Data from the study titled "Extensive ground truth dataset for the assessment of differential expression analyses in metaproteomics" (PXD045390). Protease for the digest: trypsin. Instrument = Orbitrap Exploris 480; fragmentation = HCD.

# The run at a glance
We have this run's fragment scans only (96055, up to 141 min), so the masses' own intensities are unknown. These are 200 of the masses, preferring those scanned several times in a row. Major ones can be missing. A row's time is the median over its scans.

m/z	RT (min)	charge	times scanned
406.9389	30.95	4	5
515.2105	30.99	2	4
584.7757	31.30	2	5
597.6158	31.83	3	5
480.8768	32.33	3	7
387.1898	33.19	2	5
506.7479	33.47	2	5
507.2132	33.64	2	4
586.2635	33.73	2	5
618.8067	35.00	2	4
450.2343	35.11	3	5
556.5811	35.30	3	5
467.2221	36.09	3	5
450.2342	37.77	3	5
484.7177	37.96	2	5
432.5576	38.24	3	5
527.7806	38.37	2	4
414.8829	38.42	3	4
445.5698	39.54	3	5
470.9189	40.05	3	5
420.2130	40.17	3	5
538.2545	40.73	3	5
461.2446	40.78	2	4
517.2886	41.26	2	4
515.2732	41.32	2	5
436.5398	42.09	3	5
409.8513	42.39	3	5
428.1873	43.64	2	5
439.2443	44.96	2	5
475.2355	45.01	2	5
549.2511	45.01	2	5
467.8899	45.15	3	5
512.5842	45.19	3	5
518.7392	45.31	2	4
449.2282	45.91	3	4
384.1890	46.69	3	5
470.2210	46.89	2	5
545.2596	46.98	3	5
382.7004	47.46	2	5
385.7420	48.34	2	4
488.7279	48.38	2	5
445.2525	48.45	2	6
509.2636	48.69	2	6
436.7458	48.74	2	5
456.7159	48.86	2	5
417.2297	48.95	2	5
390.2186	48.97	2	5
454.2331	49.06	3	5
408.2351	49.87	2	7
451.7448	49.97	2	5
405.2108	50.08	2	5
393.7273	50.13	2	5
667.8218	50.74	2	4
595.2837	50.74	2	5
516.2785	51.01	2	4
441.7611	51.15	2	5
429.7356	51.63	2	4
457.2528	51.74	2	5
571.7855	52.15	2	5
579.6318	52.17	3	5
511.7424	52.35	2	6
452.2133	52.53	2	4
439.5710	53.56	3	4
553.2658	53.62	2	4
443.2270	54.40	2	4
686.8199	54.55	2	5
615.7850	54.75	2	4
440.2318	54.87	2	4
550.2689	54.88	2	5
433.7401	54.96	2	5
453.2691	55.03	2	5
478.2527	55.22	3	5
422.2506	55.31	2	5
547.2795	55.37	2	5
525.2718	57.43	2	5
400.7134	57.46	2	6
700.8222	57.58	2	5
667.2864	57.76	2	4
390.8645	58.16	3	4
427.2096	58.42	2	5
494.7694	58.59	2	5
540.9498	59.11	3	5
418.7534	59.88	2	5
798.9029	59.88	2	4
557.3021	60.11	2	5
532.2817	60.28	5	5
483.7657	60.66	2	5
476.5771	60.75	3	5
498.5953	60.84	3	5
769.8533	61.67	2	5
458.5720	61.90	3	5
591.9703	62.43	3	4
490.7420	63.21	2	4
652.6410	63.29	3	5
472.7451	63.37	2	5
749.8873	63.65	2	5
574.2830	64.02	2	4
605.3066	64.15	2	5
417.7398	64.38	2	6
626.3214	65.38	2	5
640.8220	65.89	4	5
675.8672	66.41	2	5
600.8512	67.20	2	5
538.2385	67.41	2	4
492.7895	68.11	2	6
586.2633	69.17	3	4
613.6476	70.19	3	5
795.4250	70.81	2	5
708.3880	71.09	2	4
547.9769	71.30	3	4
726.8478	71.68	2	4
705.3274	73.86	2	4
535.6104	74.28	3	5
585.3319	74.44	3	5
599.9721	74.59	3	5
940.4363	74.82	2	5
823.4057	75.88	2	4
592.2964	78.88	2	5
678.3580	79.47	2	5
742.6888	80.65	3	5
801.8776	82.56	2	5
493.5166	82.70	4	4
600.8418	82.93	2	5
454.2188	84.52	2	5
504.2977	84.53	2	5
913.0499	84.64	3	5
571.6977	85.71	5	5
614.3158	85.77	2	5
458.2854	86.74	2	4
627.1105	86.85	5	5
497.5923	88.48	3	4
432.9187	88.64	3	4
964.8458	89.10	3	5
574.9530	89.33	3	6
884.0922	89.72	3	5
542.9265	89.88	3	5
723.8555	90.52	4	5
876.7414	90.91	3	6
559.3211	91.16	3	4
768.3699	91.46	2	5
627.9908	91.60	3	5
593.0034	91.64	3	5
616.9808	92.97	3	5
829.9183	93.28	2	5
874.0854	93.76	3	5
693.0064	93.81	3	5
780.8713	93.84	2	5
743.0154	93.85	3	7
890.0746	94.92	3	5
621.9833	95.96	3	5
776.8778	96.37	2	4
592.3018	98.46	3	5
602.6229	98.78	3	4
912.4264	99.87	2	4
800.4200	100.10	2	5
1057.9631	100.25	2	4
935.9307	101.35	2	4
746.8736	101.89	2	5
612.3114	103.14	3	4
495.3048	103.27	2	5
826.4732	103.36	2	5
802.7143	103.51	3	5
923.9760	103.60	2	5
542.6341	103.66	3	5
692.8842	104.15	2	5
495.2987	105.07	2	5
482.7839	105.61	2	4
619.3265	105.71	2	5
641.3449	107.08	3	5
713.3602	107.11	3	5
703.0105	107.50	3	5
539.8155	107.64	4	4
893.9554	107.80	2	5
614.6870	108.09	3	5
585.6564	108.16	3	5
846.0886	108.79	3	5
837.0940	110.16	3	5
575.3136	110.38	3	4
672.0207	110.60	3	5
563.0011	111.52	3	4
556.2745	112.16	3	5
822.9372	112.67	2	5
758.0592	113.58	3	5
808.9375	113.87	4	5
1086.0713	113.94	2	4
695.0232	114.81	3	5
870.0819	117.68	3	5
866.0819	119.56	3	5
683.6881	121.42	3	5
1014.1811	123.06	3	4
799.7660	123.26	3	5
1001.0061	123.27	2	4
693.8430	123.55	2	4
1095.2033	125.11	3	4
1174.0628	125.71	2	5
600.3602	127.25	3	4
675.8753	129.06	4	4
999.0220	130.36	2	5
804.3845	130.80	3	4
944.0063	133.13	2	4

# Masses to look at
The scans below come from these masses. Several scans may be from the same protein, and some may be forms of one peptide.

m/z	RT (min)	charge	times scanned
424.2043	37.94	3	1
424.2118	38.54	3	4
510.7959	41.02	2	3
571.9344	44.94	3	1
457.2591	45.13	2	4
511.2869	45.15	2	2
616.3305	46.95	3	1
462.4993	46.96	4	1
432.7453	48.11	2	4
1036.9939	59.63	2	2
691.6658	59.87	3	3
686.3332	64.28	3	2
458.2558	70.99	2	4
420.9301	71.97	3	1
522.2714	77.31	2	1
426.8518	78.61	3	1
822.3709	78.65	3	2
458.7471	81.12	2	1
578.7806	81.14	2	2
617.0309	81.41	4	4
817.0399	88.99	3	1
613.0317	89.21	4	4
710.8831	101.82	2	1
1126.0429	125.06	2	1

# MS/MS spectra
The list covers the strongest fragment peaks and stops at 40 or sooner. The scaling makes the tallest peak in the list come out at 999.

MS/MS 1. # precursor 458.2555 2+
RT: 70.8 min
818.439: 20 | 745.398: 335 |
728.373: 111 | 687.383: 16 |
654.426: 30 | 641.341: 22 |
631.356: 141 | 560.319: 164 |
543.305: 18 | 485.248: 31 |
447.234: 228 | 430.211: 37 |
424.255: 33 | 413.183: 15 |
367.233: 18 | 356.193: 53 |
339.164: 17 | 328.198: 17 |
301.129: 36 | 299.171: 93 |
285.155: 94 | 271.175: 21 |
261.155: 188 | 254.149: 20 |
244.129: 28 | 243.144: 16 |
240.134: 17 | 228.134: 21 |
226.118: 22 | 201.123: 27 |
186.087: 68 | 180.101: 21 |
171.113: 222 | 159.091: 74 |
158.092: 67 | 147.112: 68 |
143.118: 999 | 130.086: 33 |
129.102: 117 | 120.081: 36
Rank 1: GLNALWNK
Estimated confidence: high
Peak identities:
a2	143.118
y6	745.398
y3	447.234
b2	171.113
y2	261.155
y4	560.319
y5	631.356
y1-H2O	129.102
y6-NH3	728.373
b3	285.155
int LNA	299.171
immonium W	159.091
int NA	186.087
y1	147.112
int NA-CO	158.092
b4	356.193
y3-NH3	430.211
int WN	301.129
y1-NH3	130.086
int NALW	485.248
y2-NH3	244.129
int LN	228.134
b4-NH3	339.164
a4	328.198
y2-H2O	243.144

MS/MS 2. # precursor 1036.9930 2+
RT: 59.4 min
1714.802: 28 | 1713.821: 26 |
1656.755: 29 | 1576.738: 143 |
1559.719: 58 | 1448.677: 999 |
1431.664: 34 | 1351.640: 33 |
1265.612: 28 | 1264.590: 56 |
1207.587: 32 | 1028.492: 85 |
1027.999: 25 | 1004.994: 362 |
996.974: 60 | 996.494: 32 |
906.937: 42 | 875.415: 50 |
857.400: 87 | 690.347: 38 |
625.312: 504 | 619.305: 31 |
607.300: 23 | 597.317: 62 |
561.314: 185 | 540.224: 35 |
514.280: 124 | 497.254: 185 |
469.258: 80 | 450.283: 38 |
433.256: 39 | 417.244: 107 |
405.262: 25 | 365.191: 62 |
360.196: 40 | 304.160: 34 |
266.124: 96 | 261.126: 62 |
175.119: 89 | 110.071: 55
Rank 1: IM[Oxidation]VHQPSGGFQGQASDIER
Estimated confidence: high
Peak identities:
y14	1448.677
b5	625.312
prec-CH4SO^2+	1004.994
b5-CH4SO	561.314
b4	497.254
y15	1576.738
y3	417.244
int HQ	266.124
y1	175.119
y16^2+	857.400
prec-NH3^2+	1028.492
a4	469.258
int VHQ	365.191
b2	261.126
a5	597.317
y15-NH3	1559.719
y12	1264.590
immonium H	110.071
y8	875.415
y17^2+	906.937
b3	360.196
b4-CH4SO	433.256
y6	690.347
y2	304.160
y14-NH3	1431.664
y13	1351.640
y5	619.305
b16	1656.755
prec-H2O^2+	1027.999
b5-H2O	607.300

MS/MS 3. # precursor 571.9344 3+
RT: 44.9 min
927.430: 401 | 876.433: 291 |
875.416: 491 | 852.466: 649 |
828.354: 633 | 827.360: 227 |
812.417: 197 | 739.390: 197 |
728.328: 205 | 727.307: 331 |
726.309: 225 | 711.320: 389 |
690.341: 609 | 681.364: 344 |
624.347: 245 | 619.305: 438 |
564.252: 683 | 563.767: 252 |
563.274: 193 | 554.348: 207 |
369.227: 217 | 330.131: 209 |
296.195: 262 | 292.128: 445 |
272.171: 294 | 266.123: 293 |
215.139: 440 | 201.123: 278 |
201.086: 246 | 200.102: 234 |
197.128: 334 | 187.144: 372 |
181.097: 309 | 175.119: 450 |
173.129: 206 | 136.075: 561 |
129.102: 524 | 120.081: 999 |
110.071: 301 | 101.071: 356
Compared with scan 2, the neutral mass is about 359.19 Da lighter. Recurring here: that scan's y1, y5, y6 and y8. Shifted by that mass: that scan's b5 to 266.123 (b2 here).
Rank 1: HQPSGGFQGQASDIER
Estimated confidence: fairly high
Peak identities:
immonium F	120.081
b6	564.252
y6	690.341
y8	875.416
y1	175.119
y5	619.305
b7	711.320
immonium Q	101.071
immonium H	110.071
b2	266.123

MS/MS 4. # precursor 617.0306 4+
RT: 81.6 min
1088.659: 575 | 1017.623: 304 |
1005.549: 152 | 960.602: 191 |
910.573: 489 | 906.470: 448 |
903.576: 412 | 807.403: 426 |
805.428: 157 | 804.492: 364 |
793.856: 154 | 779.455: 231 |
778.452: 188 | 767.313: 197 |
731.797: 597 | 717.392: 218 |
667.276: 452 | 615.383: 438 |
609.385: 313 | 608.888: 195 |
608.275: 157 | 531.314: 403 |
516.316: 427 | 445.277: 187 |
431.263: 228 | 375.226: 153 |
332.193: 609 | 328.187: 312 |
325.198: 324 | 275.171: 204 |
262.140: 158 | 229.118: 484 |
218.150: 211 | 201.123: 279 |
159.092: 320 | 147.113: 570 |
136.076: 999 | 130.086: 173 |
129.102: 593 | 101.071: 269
Rank 1: TLDRDHFM[Oxidation]DADEAQSWGVIDK
Estimated confidence: fairly high
Peak identities:
b12^2+	731.797
y1-H2O	129.102
y1	147.113
b11^2+	667.276
y5	531.314
immonium W	159.092
int VID	328.187
immonium Q	101.071
y6	717.392
b13^2+	767.313
y1-NH3	130.086
y2	262.140
y3	375.226
Likely interfering peptide: AIHDNGPEGEKLYC[Carbamidomethyl]VYVAIGQK [z=4] - y2 275.171, y3 332.193, y4 445.277, y5 516.316, b6 608.275, y6 615.383

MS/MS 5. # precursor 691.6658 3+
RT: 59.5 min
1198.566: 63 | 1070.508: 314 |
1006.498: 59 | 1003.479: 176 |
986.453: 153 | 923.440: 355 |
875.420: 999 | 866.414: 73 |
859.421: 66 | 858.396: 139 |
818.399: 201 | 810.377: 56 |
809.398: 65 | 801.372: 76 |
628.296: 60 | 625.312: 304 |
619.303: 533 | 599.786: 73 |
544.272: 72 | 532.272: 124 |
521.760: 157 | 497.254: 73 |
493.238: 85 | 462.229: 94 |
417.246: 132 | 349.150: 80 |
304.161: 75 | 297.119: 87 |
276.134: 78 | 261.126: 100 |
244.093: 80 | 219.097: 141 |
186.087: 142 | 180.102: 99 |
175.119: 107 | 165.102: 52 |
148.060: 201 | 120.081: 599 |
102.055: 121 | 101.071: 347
Same neutral mass as scan 2, at another charge and at about the same time. The peaks in common include that scan's b2, b4, b5, y1, y2, y3, y5 and y8.
Rank 1: IM[Oxidation]VHQPSGGFQGQASDIER
Estimated confidence: high
Peak identities:
y8	875.420
immonium F	120.081
y5	619.303
b9	923.440
immonium Q	101.071
b10	1070.508
b5	625.312
y7	818.399
y9	1003.479
y9-NH3	986.453
int QG	186.087
y8-NH3	858.396
y3	417.246
y4	532.272
immonium E	102.055
y1	175.119
b2	261.126
y9-H2O^2+	493.238
int SGGF	349.150
int FQ	276.134
y7-NH3	801.372
y2	304.161
b4	497.254
b8	866.414
b11^2+	599.786
b7	809.398
b11	1198.566
b12^2+	628.296

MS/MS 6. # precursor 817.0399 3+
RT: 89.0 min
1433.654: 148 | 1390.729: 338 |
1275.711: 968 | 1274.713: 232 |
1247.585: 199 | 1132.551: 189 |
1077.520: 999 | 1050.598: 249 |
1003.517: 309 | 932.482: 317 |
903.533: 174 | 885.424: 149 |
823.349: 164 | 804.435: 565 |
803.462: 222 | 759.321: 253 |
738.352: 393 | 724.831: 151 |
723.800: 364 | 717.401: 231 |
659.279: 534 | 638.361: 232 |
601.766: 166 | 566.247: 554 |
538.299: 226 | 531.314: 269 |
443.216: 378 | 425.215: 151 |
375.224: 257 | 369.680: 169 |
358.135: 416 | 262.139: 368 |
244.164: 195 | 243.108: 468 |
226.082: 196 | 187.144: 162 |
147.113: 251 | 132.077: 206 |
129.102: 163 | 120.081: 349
Compared with scan 4, the neutral mass is about 16.00 Da lighter. Shared peaks include that scan's y1, y2, y3 and y5. Moved by the same mass, divided by the ion's charge: that scan's b11^2+ to 659.279, b12^2+ to 723.800, b13^2+ to 759.321.
Rank 1: TLDRDHFMDADEAQSWGVIDK
Estimated confidence: high
Peak identities:
b9^2+	566.247
b11^2+	659.279
b6	738.352
b7^2+	443.216
y2	262.139
b12^2+	723.800
immonium F	120.081
y8	932.482
y9	1003.517
y5	531.314
y3	375.224
b13^2+	759.321
y1	147.113
y11	1247.585
y10	1132.551
b6^2+	369.680
b10^2+	601.766
b14^2+	823.349
y1-H2O	129.102
a2	187.144
b7	885.424
y13	1433.654

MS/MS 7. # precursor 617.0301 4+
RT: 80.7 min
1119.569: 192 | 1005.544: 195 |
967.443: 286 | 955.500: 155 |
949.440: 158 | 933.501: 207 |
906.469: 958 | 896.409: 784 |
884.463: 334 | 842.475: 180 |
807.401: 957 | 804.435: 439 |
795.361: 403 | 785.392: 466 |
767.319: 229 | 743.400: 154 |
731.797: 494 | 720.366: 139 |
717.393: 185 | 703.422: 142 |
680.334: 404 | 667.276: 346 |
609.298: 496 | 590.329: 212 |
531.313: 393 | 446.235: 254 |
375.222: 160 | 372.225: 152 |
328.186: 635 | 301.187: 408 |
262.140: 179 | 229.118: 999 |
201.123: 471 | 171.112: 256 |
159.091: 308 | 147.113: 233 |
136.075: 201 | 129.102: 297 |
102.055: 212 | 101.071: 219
The same precursor as scan 4. The peaks in common include that scan's b11^2+, b12^2+, b13^2+, y1, y2, y3, y5 and y6.
Rank 1: TLDRDHFM[Oxidation]DADEAQSWGVIDK
Estimated confidence: fairly high
Peak identities:
int VID	328.186
b12^2+	731.797
y5	531.313
b11^2+	667.276
immonium W	159.091
y1-H2O	129.102
y1	147.113
b13^2+	767.319
immonium Q	101.071
immonium E	102.055
y6	717.393
y2	262.140
y3	375.222
Likely interfering peptide: GLHYLSNVATDAYEAAR [z=3] - b2 171.112, y4 446.235, y5 609.298, y6 680.334, b7 785.392, y7 795.361, b8 884.463, y8 896.409, b9 955.500, y9 967.443

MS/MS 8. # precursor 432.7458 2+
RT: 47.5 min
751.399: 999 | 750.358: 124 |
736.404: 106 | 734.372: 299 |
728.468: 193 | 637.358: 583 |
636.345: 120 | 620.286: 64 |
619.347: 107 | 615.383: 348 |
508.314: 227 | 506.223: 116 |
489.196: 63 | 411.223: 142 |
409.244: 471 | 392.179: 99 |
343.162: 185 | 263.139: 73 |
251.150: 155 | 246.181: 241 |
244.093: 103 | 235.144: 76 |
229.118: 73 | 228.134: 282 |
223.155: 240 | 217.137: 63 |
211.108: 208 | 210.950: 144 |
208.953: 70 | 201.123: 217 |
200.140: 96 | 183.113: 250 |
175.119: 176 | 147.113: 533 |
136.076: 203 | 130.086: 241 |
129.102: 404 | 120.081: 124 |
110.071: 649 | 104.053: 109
Rank 1: LNEVYVK
Estimated confidence: high
Peak identities:
y6	751.399
y5	637.358
y1	147.113
y3	409.244
y1-H2O	129.102
y6-NH3	734.372
b2	228.134
y1-NH3	130.086
y2	246.181
y4	508.314
int EV-CO	201.123
b2-NH3	211.108
immonium Y	136.076
int NEV	343.162
int NEVY	506.223
y5-H2O	619.347
int NE	244.093
int EVY	392.179
a2	200.140
int VY-CO	235.144
int VY	263.139
int EV	229.118

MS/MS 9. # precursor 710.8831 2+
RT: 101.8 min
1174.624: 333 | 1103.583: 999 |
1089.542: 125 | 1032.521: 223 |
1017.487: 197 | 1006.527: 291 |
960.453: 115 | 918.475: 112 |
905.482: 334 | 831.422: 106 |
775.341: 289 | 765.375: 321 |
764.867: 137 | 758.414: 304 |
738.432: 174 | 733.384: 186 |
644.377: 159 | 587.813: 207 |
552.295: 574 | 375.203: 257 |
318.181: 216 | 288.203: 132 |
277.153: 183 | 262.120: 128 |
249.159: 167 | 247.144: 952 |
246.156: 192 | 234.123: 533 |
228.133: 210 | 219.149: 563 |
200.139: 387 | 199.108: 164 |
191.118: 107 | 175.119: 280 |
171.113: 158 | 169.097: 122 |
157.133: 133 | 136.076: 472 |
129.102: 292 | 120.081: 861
Rank 1: VFAPTFNGEGILR
Estimated confidence: high
Peak identities:
y10	1103.583
b2	247.144
immonium F	120.081
y10^2+	552.295
a2	219.149
int FN-CO	234.123
y8	905.482
y11	1174.624
y7	758.414
y9	1006.527
y1	175.119
b3	318.181
y11^2+	587.813
int PT	199.108
y6	644.377
int GI	171.113
y2	288.203
int FN	262.120
int AP	169.097

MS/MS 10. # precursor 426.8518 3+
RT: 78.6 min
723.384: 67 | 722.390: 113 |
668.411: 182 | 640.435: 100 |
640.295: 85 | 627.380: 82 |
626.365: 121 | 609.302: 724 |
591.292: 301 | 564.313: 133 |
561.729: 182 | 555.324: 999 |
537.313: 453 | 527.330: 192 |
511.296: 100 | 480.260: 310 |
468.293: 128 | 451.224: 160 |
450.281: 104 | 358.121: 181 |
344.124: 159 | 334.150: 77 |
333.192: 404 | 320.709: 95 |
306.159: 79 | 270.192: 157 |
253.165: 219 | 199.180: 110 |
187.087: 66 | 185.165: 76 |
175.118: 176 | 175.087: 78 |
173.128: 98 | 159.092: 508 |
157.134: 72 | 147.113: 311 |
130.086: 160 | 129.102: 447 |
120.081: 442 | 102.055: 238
Rank 1: GVGNYGEIFER, carrying a calcium ion in place of two protons (+37.947 Da) at an undetermined site
Estimated confidence: low
Peak identities:
a2	129.102
immonium F	120.081
immonium E	102.055
y9^2+	561.729
y1	175.118
y3	451.224
y4	564.313

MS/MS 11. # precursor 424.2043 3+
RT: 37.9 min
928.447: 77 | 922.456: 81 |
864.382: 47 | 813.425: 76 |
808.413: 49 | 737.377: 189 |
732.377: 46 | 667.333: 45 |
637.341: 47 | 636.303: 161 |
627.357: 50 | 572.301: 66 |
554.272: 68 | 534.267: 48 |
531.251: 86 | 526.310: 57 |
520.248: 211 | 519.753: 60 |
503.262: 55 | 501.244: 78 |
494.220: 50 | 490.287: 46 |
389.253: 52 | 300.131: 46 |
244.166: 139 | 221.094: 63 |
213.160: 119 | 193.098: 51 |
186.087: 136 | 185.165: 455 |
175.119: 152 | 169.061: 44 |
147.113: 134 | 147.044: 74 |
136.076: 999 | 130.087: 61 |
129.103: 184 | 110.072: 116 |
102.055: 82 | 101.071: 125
Rank 1: YGQNAPHAGMPK
Estimated confidence: high
Peak identities:
immonium Y	136.076
y7	737.377
y1-H2O	129.103
y2	244.166
int GQ	186.087
y1	147.113
immonium Q	101.071
immonium H	110.072
y9	922.456
y11^2+	554.272
b2	221.094
y1-NH3	130.087
y5	503.262
a2	193.098
int PHAGM	494.220
y8	808.413
int GQN	300.131

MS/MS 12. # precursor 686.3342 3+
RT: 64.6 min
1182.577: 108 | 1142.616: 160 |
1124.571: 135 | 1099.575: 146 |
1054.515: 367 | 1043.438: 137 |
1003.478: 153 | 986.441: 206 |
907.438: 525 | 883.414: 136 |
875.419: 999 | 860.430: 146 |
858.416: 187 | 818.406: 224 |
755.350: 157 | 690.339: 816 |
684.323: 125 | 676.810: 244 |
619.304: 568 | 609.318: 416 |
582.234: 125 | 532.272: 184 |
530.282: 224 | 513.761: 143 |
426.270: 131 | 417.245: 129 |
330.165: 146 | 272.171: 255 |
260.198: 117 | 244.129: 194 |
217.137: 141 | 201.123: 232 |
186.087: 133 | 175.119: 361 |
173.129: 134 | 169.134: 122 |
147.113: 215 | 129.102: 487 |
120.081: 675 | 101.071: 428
Against scan 2, this peptide measures about 15.99 Da lighter. Recurring here: scan 2's y1, y3, y5, y6 and y8. Moved by the same mass: scan 2's b5 to 609.318.
Rank 1: IMVHQPSGGFQGQASDIER
Estimated confidence: high
Peak identities:
y8	875.419
y6	690.339
immonium F	120.081
y5	619.304
b9	907.438
immonium Q	101.071
b5	609.318
b10	1054.515
y1	175.119
y7	818.406
y9-NH3	986.441
y4	532.272
y9	1003.478
a2	217.137
int QG	186.087
y3	417.245
b13^2+	684.323
b11	1182.577

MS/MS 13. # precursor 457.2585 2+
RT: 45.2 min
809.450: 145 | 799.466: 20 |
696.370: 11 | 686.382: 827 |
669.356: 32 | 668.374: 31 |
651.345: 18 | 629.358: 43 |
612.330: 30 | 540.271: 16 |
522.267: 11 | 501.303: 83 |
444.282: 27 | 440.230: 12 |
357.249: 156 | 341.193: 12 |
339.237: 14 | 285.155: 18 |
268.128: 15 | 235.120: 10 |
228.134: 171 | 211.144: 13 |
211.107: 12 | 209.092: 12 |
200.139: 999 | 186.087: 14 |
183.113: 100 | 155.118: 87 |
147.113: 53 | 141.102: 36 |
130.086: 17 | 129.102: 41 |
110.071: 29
Rank 1: NIGQGSPLK
Estimated confidence: high
Peak identities:
a2	200.139
y7	686.382
b2	228.134
y3	357.249
y5	501.303
y1	147.113
y6	629.358
y1-H2O	129.102
y7-NH3	669.356
y7-H2O	668.374
y6-NH3	612.330
y4	444.282
y8	799.466
b3	285.155
y1-NH3	130.086
b3-NH3	268.128
y3-H2O	339.237
int GQ	186.087
int PL	211.144
b2-NH3	211.107

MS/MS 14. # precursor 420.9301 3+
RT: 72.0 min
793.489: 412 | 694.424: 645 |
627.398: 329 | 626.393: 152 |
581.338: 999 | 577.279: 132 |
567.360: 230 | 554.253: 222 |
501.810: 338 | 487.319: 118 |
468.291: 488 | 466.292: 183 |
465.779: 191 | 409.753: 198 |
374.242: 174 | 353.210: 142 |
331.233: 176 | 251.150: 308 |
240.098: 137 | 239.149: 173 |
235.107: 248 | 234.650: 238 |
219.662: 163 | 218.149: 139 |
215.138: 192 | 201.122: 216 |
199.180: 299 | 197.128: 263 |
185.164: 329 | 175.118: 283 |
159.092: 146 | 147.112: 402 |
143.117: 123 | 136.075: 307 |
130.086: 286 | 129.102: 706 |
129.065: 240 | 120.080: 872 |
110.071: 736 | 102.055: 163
Rank 1: VRPIDLVHLAK
Estimated confidence: high
Peak identities:
b5	581.338
b2-NH3^2+	120.080
immonium H	110.071
y1-H2O	129.102
b6	694.424
y4	468.291
b7	793.489
y1	147.112
int HL	251.150
y1-NH3	130.086
y4^2+	234.650
y5	567.360
y2-NH3	201.122
b8^2+	465.779
y3	331.233
b2-NH3	239.149
y2	218.149

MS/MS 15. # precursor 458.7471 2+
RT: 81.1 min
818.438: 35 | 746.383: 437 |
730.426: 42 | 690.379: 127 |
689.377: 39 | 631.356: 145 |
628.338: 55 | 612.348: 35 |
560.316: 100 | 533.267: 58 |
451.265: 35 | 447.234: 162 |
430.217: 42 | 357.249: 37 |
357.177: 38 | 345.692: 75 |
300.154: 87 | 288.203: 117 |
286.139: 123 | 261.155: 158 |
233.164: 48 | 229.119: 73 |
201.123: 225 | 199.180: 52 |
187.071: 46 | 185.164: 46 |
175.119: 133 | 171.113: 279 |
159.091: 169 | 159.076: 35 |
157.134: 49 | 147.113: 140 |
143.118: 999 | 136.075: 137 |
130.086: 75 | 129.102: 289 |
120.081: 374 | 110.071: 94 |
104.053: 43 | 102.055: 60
Compared with scan 1, this peptide measures about 0.98 Da heavier. Shared peaks include that scan's b2, y1, y2, y3, y4 and y5. Shifted by that mass: scan 1's b3 to 286.139, b4 to 357.177, y6 to 746.383.
Rank 1: GLN[Deamidated]ALWNK
Estimated confidence: high
Peak identities:
a2	143.118
y6	746.383
y1-H2O	129.102
b2	171.113
int LN[Deamidated]-CO	201.123
immonium W	159.091
y3	447.234
y2	261.155
y5	631.356
y1	147.113
b3	286.139
y4	560.316
int LN[Deamidated]A	300.154
y1-NH3	130.086
int LN[Deamidated]	229.119
int N[Deamidated]A	187.071
b4	357.177
int N[Deamidated]A-CO	159.076

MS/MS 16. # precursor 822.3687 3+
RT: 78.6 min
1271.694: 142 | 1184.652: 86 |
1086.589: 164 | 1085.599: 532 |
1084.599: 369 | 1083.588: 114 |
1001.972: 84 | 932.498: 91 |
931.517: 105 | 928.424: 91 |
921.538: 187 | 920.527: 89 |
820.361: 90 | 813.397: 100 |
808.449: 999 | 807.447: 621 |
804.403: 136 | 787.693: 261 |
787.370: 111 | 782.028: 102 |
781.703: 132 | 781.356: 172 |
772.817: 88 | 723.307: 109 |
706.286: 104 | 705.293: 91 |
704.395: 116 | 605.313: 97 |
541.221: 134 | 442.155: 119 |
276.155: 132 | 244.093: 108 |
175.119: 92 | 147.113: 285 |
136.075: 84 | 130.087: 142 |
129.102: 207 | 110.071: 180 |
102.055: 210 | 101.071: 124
Rank 1: TLDRDHFM[Oxidation]DADEAQSWGVIDK
Estimated confidence: low
Peak identities:
y1	147.113
immonium E	102.055
y1-H2O	129.102
immonium H	110.071
y1-NH3	130.087
immonium Q	101.071
y8	932.498

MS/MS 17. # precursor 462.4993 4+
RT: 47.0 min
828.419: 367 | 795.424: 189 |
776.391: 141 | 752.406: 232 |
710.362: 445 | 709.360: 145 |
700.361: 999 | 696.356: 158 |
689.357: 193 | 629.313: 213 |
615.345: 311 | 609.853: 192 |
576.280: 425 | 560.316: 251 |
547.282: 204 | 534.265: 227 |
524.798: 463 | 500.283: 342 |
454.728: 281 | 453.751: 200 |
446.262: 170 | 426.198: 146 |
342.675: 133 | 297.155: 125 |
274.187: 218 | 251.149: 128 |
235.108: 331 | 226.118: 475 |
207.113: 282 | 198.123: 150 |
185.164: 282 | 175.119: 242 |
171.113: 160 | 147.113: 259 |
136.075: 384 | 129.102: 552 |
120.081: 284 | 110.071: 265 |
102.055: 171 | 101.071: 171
Rank 1: QGASDAVVAPAKHPEITR
Estimated confidence: low
Lower-ranked matches: QGASDAVVAPAKHPELTR (low)
Peak identities for the leading candidate:
y9^2+	524.798
b17-NH3^2+	828.419
y4-H2O	500.283
y5	615.345
immonium H	110.071
y10^2+	560.316
y1	175.119
y6	752.406
y11^2+	609.853
immonium E	102.055
a1	101.071

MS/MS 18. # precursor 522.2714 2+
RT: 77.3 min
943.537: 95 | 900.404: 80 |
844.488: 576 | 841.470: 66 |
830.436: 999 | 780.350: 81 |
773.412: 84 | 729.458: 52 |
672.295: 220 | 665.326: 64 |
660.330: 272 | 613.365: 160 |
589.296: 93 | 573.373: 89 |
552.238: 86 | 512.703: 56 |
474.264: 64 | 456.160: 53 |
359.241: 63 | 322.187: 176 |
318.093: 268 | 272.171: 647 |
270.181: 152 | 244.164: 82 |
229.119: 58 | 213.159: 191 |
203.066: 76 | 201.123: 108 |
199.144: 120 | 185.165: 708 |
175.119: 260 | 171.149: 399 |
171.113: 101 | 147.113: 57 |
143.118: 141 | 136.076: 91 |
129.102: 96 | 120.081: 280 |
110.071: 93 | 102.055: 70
Rank 1: SDDILLDPR
Estimated confidence: high
Peak identities:
y2	272.171
b3	318.093
y1	175.119
y5	613.365
b2	203.066
y7	841.470
Likely interfering peptide: VIGLADDIAR [z=2] - b2 213.159, b3 270.181, y3 359.241, y4 474.264, y5 589.296, y6 660.330, y7 773.412, y8 830.436

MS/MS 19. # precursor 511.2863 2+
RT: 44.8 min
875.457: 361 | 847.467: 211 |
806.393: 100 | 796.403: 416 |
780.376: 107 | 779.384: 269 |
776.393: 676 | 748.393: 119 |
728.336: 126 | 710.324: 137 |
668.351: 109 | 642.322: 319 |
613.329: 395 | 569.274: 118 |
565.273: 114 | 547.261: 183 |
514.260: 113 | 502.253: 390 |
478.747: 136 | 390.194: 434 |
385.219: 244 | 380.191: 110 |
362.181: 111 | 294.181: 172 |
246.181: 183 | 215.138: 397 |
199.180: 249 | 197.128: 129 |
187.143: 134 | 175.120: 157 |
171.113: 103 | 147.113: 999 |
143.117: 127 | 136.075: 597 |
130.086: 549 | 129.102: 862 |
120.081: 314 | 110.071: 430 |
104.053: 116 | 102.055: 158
Relative to scan 8, the neutral mass is about 157.08 Da heavier. Shared peaks include scan 8's y1 and y2. Shifted by that mass: that scan's b2 to 385.219 (b3 here).
Rank 1: RLN[Deamidated]EVYVK
Estimated confidence: high
Peak identities:
y1	147.113
y1-H2O	129.102
b6	776.393
immonium Y	136.075
y1-NH3	130.086
b5	613.329
b7	875.457
b3	385.219
a7	847.467
y2	246.181
immonium E	102.055
a6	748.393
b4	514.260

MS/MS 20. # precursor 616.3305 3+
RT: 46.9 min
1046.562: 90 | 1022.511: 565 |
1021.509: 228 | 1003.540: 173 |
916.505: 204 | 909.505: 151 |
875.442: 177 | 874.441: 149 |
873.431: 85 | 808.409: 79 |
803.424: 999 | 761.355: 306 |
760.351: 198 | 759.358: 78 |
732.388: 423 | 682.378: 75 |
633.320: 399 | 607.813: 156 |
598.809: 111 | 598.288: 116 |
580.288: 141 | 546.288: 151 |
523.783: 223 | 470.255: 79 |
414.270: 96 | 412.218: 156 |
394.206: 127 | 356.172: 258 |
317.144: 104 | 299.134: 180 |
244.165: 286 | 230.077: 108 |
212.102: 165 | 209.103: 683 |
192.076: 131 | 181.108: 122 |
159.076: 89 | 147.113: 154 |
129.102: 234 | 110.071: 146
Rank 1: QGASDAVVAPAKHPEITR
Estimated confidence: very low
Lower-ranked matches: QGASDAVVAPAKHPELTR (very low)
Peak identities for the leading candidate:
b13-H2O^2+	607.813
immonium H	110.071
Likely interfering peptide: GTASIAVSGGSTPK [z=2] - y1 147.113, b2 159.076, y2 244.165, b4 317.144, y6 546.288, y7 633.320, y8 732.388, y9 803.424, y10 916.505, y11 1003.540

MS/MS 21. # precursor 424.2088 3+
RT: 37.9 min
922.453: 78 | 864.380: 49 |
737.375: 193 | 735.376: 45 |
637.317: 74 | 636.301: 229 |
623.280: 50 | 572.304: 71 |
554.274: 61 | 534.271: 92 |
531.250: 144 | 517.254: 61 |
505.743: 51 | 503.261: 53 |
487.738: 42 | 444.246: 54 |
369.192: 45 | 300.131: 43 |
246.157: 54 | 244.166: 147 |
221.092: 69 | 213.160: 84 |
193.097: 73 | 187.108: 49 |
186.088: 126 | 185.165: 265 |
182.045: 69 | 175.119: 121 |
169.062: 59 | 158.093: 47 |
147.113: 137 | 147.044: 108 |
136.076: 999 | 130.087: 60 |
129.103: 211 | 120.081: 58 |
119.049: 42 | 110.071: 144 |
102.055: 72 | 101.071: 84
The same precursor as scan 11 and at about the same time. Recurring here: that scan's b2, y1, y2, y5, y7, y9 and y11^2+.
Rank 1: YGQNAPHAGMPK
Estimated confidence: fairly high
Peak identities:
immonium Y	136.076
y1-H2O	129.103
y7	737.375
y2	244.166
immonium H	110.071
y1	147.113
int GQ	186.088
immonium Q	101.071
y9	922.453
a2	193.097
b2	221.092
y11^2+	554.274
y10-NH3^2+	517.254
y1-NH3	130.087
y5	503.261
int GQ-CO	158.093
y7^2+	369.192
int GQN	300.131

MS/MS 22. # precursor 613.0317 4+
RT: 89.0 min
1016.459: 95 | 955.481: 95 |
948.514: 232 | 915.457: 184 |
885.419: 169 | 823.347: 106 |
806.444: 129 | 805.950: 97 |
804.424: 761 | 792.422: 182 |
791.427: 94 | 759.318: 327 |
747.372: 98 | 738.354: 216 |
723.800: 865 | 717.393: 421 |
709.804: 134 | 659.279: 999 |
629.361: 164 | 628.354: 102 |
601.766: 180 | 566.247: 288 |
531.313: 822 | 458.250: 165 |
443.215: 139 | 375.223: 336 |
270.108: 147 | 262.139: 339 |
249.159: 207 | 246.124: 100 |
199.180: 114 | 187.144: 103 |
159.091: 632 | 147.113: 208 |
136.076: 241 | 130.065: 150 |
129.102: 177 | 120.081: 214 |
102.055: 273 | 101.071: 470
Same neutral mass as scan 6, at another charge and at about the same time. Shared peaks include scan 6's b11^2+, b12^2+, b13^2+, b14^2+, y1, y2, y3 and y5.
Rank 1: TLDRDHFMDADEAQSWGVIDK
Estimated confidence: high
Peak identities:
b11^2+	659.279
b12^2+	723.800
y5	531.313
y7	804.424
immonium W	159.091
immonium Q	101.071
y6	717.393
y2	262.139
y3	375.223
b13^2+	759.318
b9^2+	566.247
immonium E	102.055
b6	738.354
immonium F	120.081
y1	147.113
y8-NH3	915.457
b10^2+	601.766
y1-H2O	129.102
b7	885.419
b7^2+	443.215
b14^2+	823.347
a2	187.144
b8	1016.459

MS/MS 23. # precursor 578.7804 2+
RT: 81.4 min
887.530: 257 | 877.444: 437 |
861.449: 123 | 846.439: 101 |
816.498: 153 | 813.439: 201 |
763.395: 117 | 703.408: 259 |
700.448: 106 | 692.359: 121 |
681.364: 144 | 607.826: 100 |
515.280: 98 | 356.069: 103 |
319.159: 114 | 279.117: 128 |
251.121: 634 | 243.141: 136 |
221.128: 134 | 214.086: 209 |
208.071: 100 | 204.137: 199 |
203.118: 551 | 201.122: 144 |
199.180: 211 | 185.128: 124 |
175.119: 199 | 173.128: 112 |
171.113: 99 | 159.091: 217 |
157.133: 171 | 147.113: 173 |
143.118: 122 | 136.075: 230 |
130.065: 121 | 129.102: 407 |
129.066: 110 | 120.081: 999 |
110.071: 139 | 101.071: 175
Rank 1: unidentified

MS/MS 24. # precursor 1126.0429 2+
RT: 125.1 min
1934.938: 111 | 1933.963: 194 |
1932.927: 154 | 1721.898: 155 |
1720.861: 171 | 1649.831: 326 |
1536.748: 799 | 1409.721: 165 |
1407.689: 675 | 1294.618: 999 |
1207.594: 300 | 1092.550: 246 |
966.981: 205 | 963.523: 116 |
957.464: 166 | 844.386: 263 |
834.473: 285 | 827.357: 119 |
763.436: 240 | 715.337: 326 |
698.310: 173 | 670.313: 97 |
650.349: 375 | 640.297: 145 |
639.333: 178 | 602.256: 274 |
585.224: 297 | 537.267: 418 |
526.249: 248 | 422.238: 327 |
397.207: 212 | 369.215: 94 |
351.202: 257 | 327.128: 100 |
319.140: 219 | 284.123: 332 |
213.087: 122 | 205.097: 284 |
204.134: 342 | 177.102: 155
Rank 1: GFNPDALELSDEEALLDAFGK
Estimated confidence: high
Peak identities:
y12	1294.618
y14	1536.748
y13	1407.689
y5	537.267
y6	650.349
y2	204.134
int PDA	284.123
y4	422.238
b7	715.337
y15	1649.831
y11	1207.594
b6-NH3	585.224
y8	834.473
b2	205.097
b6	602.256
b8	844.386
y3	351.202
int PDALE	526.249
y10	1092.550
y7	763.436
b3	319.140
int PDAL	397.207
y18^2+	966.981
int PDALEL	639.333
b7-NH3	698.310
y16	1720.861
b9	957.464
a2	177.102
y18	1932.927
int PD	213.087
b8-NH3	827.357
y9	963.523
int NPD	327.128

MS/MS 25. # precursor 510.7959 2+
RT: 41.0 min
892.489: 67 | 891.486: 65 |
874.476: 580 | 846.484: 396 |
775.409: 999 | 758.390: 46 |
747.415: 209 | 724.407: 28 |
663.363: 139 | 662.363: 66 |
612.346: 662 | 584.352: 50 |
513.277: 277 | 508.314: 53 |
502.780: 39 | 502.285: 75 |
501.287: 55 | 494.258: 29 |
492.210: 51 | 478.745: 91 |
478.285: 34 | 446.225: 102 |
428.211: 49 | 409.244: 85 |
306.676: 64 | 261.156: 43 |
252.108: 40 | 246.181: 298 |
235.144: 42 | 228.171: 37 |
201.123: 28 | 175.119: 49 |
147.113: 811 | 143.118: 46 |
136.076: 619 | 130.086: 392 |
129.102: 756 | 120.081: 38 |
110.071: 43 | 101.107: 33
Compared with scan 19, this peptide measures about 0.98 Da lighter. Shared peaks include that scan's y1 and y2. Moved by the same mass: that scan's b4 to 513.277, b5 to 612.346, b6 to 775.409, b7 to 874.476.
Rank 1: RLNEVYVK
Estimated confidence: high
Peak identities:
b6	775.409
y1	147.113
y1-H2O	129.102
b5	612.346
immonium Y	136.076
b7	874.476
a7	846.484
y1-NH3	130.086
y2	246.181
b4	513.277
a6	747.415
y3	409.244
prec-NH3^2+	502.285
b5^2+	306.676
y4	508.314
a5	584.352
y2-H2O	228.171
immonium K	101.107

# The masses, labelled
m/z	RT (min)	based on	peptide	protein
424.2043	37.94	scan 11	YGQNAPHAGMPK	histidine kinase (Q1M678)
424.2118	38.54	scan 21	YGQNAPHAGMPK	histidine kinase (Q1M678)
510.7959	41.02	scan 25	RLNEVYVK	clpP2
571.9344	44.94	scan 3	HQPSGGFQGQASDIER	clpP2
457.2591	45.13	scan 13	NIGQGSPLK	aapJ
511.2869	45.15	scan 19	RLN[Deamidated]EVYVK	clpP2
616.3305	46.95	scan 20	QGASDAVVAPAKHPEITR (only a guess)	histidine kinase (Q1M678), if the peptide is right
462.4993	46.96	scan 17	QGASDAVVAPAKHPEITR (I or L uncertain)	histidine kinase (Q1M678)
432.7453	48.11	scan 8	LNEVYVK	clpP2
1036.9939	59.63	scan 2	IM[Oxidation]VHQPSGGFQGQASDIER	clpP2
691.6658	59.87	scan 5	IM[Oxidation]VHQPSGGFQGQASDIER	clpP2
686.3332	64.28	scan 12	IMVHQPSGGFQGQASDIER	clpP2
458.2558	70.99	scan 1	GLNALWNK	aapJ
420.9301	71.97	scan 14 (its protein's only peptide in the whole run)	VRPIDLVHLAK	Two-component regulator HPt domain protein (Q1MFY2) (rests on one peptide)
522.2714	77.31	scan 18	SDDILLDPR	histidine kinase (Q1M678)
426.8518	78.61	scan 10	GVGNYGEIFER, carrying a calcium ion in place of two protons (+37.947 Da) at an undetermined site (only a guess)	aapJ, if the peptide is right
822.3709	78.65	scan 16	TLDRDHFM[Oxidation]DADEAQSWGVIDK (uncertain)	clpP2, if the peptide is right
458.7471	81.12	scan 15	GLN[Deamidated]ALWNK	aapJ
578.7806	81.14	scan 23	no label	-
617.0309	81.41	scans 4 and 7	TLDRDHFM[Oxidation]DADEAQSWGVIDK	clpP2
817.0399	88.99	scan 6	TLDRDHFMDADEAQSWGVIDK	clpP2
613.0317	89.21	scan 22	TLDRDHFMDADEAQSWGVIDK	clpP2
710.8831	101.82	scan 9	VFAPTFNGEGILR	histidine kinase (Q1M678)
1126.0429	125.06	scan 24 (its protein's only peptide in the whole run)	GFNPDALELSDEEALLDAFGK	Transmembrane protein (Q1MCN8) (rests on one peptide)

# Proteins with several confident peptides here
- Scans 1, 13 and 15: 2 peptides of General L-amino acid-binding periplasmic protein AapJ (aapJ, Q52812, Rhizobium johnstonii). These scans cover residues 312-320 and 324-331 of its 341 residues. Scan 10 may belong here too.
- Scans 2, 3, 4, 5, 6, 7, 8, 12, 19, 22 and 25: 5 peptides of ATP-dependent Clp protease proteolytic subunit 2 (clpP2, Q1MIM7, Rhizobium johnstonii). These scans cover residues 120-138, 149-156 and 168-188 of its 201 residues. Scan 16 may belong here too.
- Scans 9, 11, 17, 18 and 21: 4 peptides of histidine kinase (pRL110310, Q1M678, Rhizobium johnstonii). These scans cover residues 207-240 and 723-740 of its 861 residues. Scan 20 may belong here too.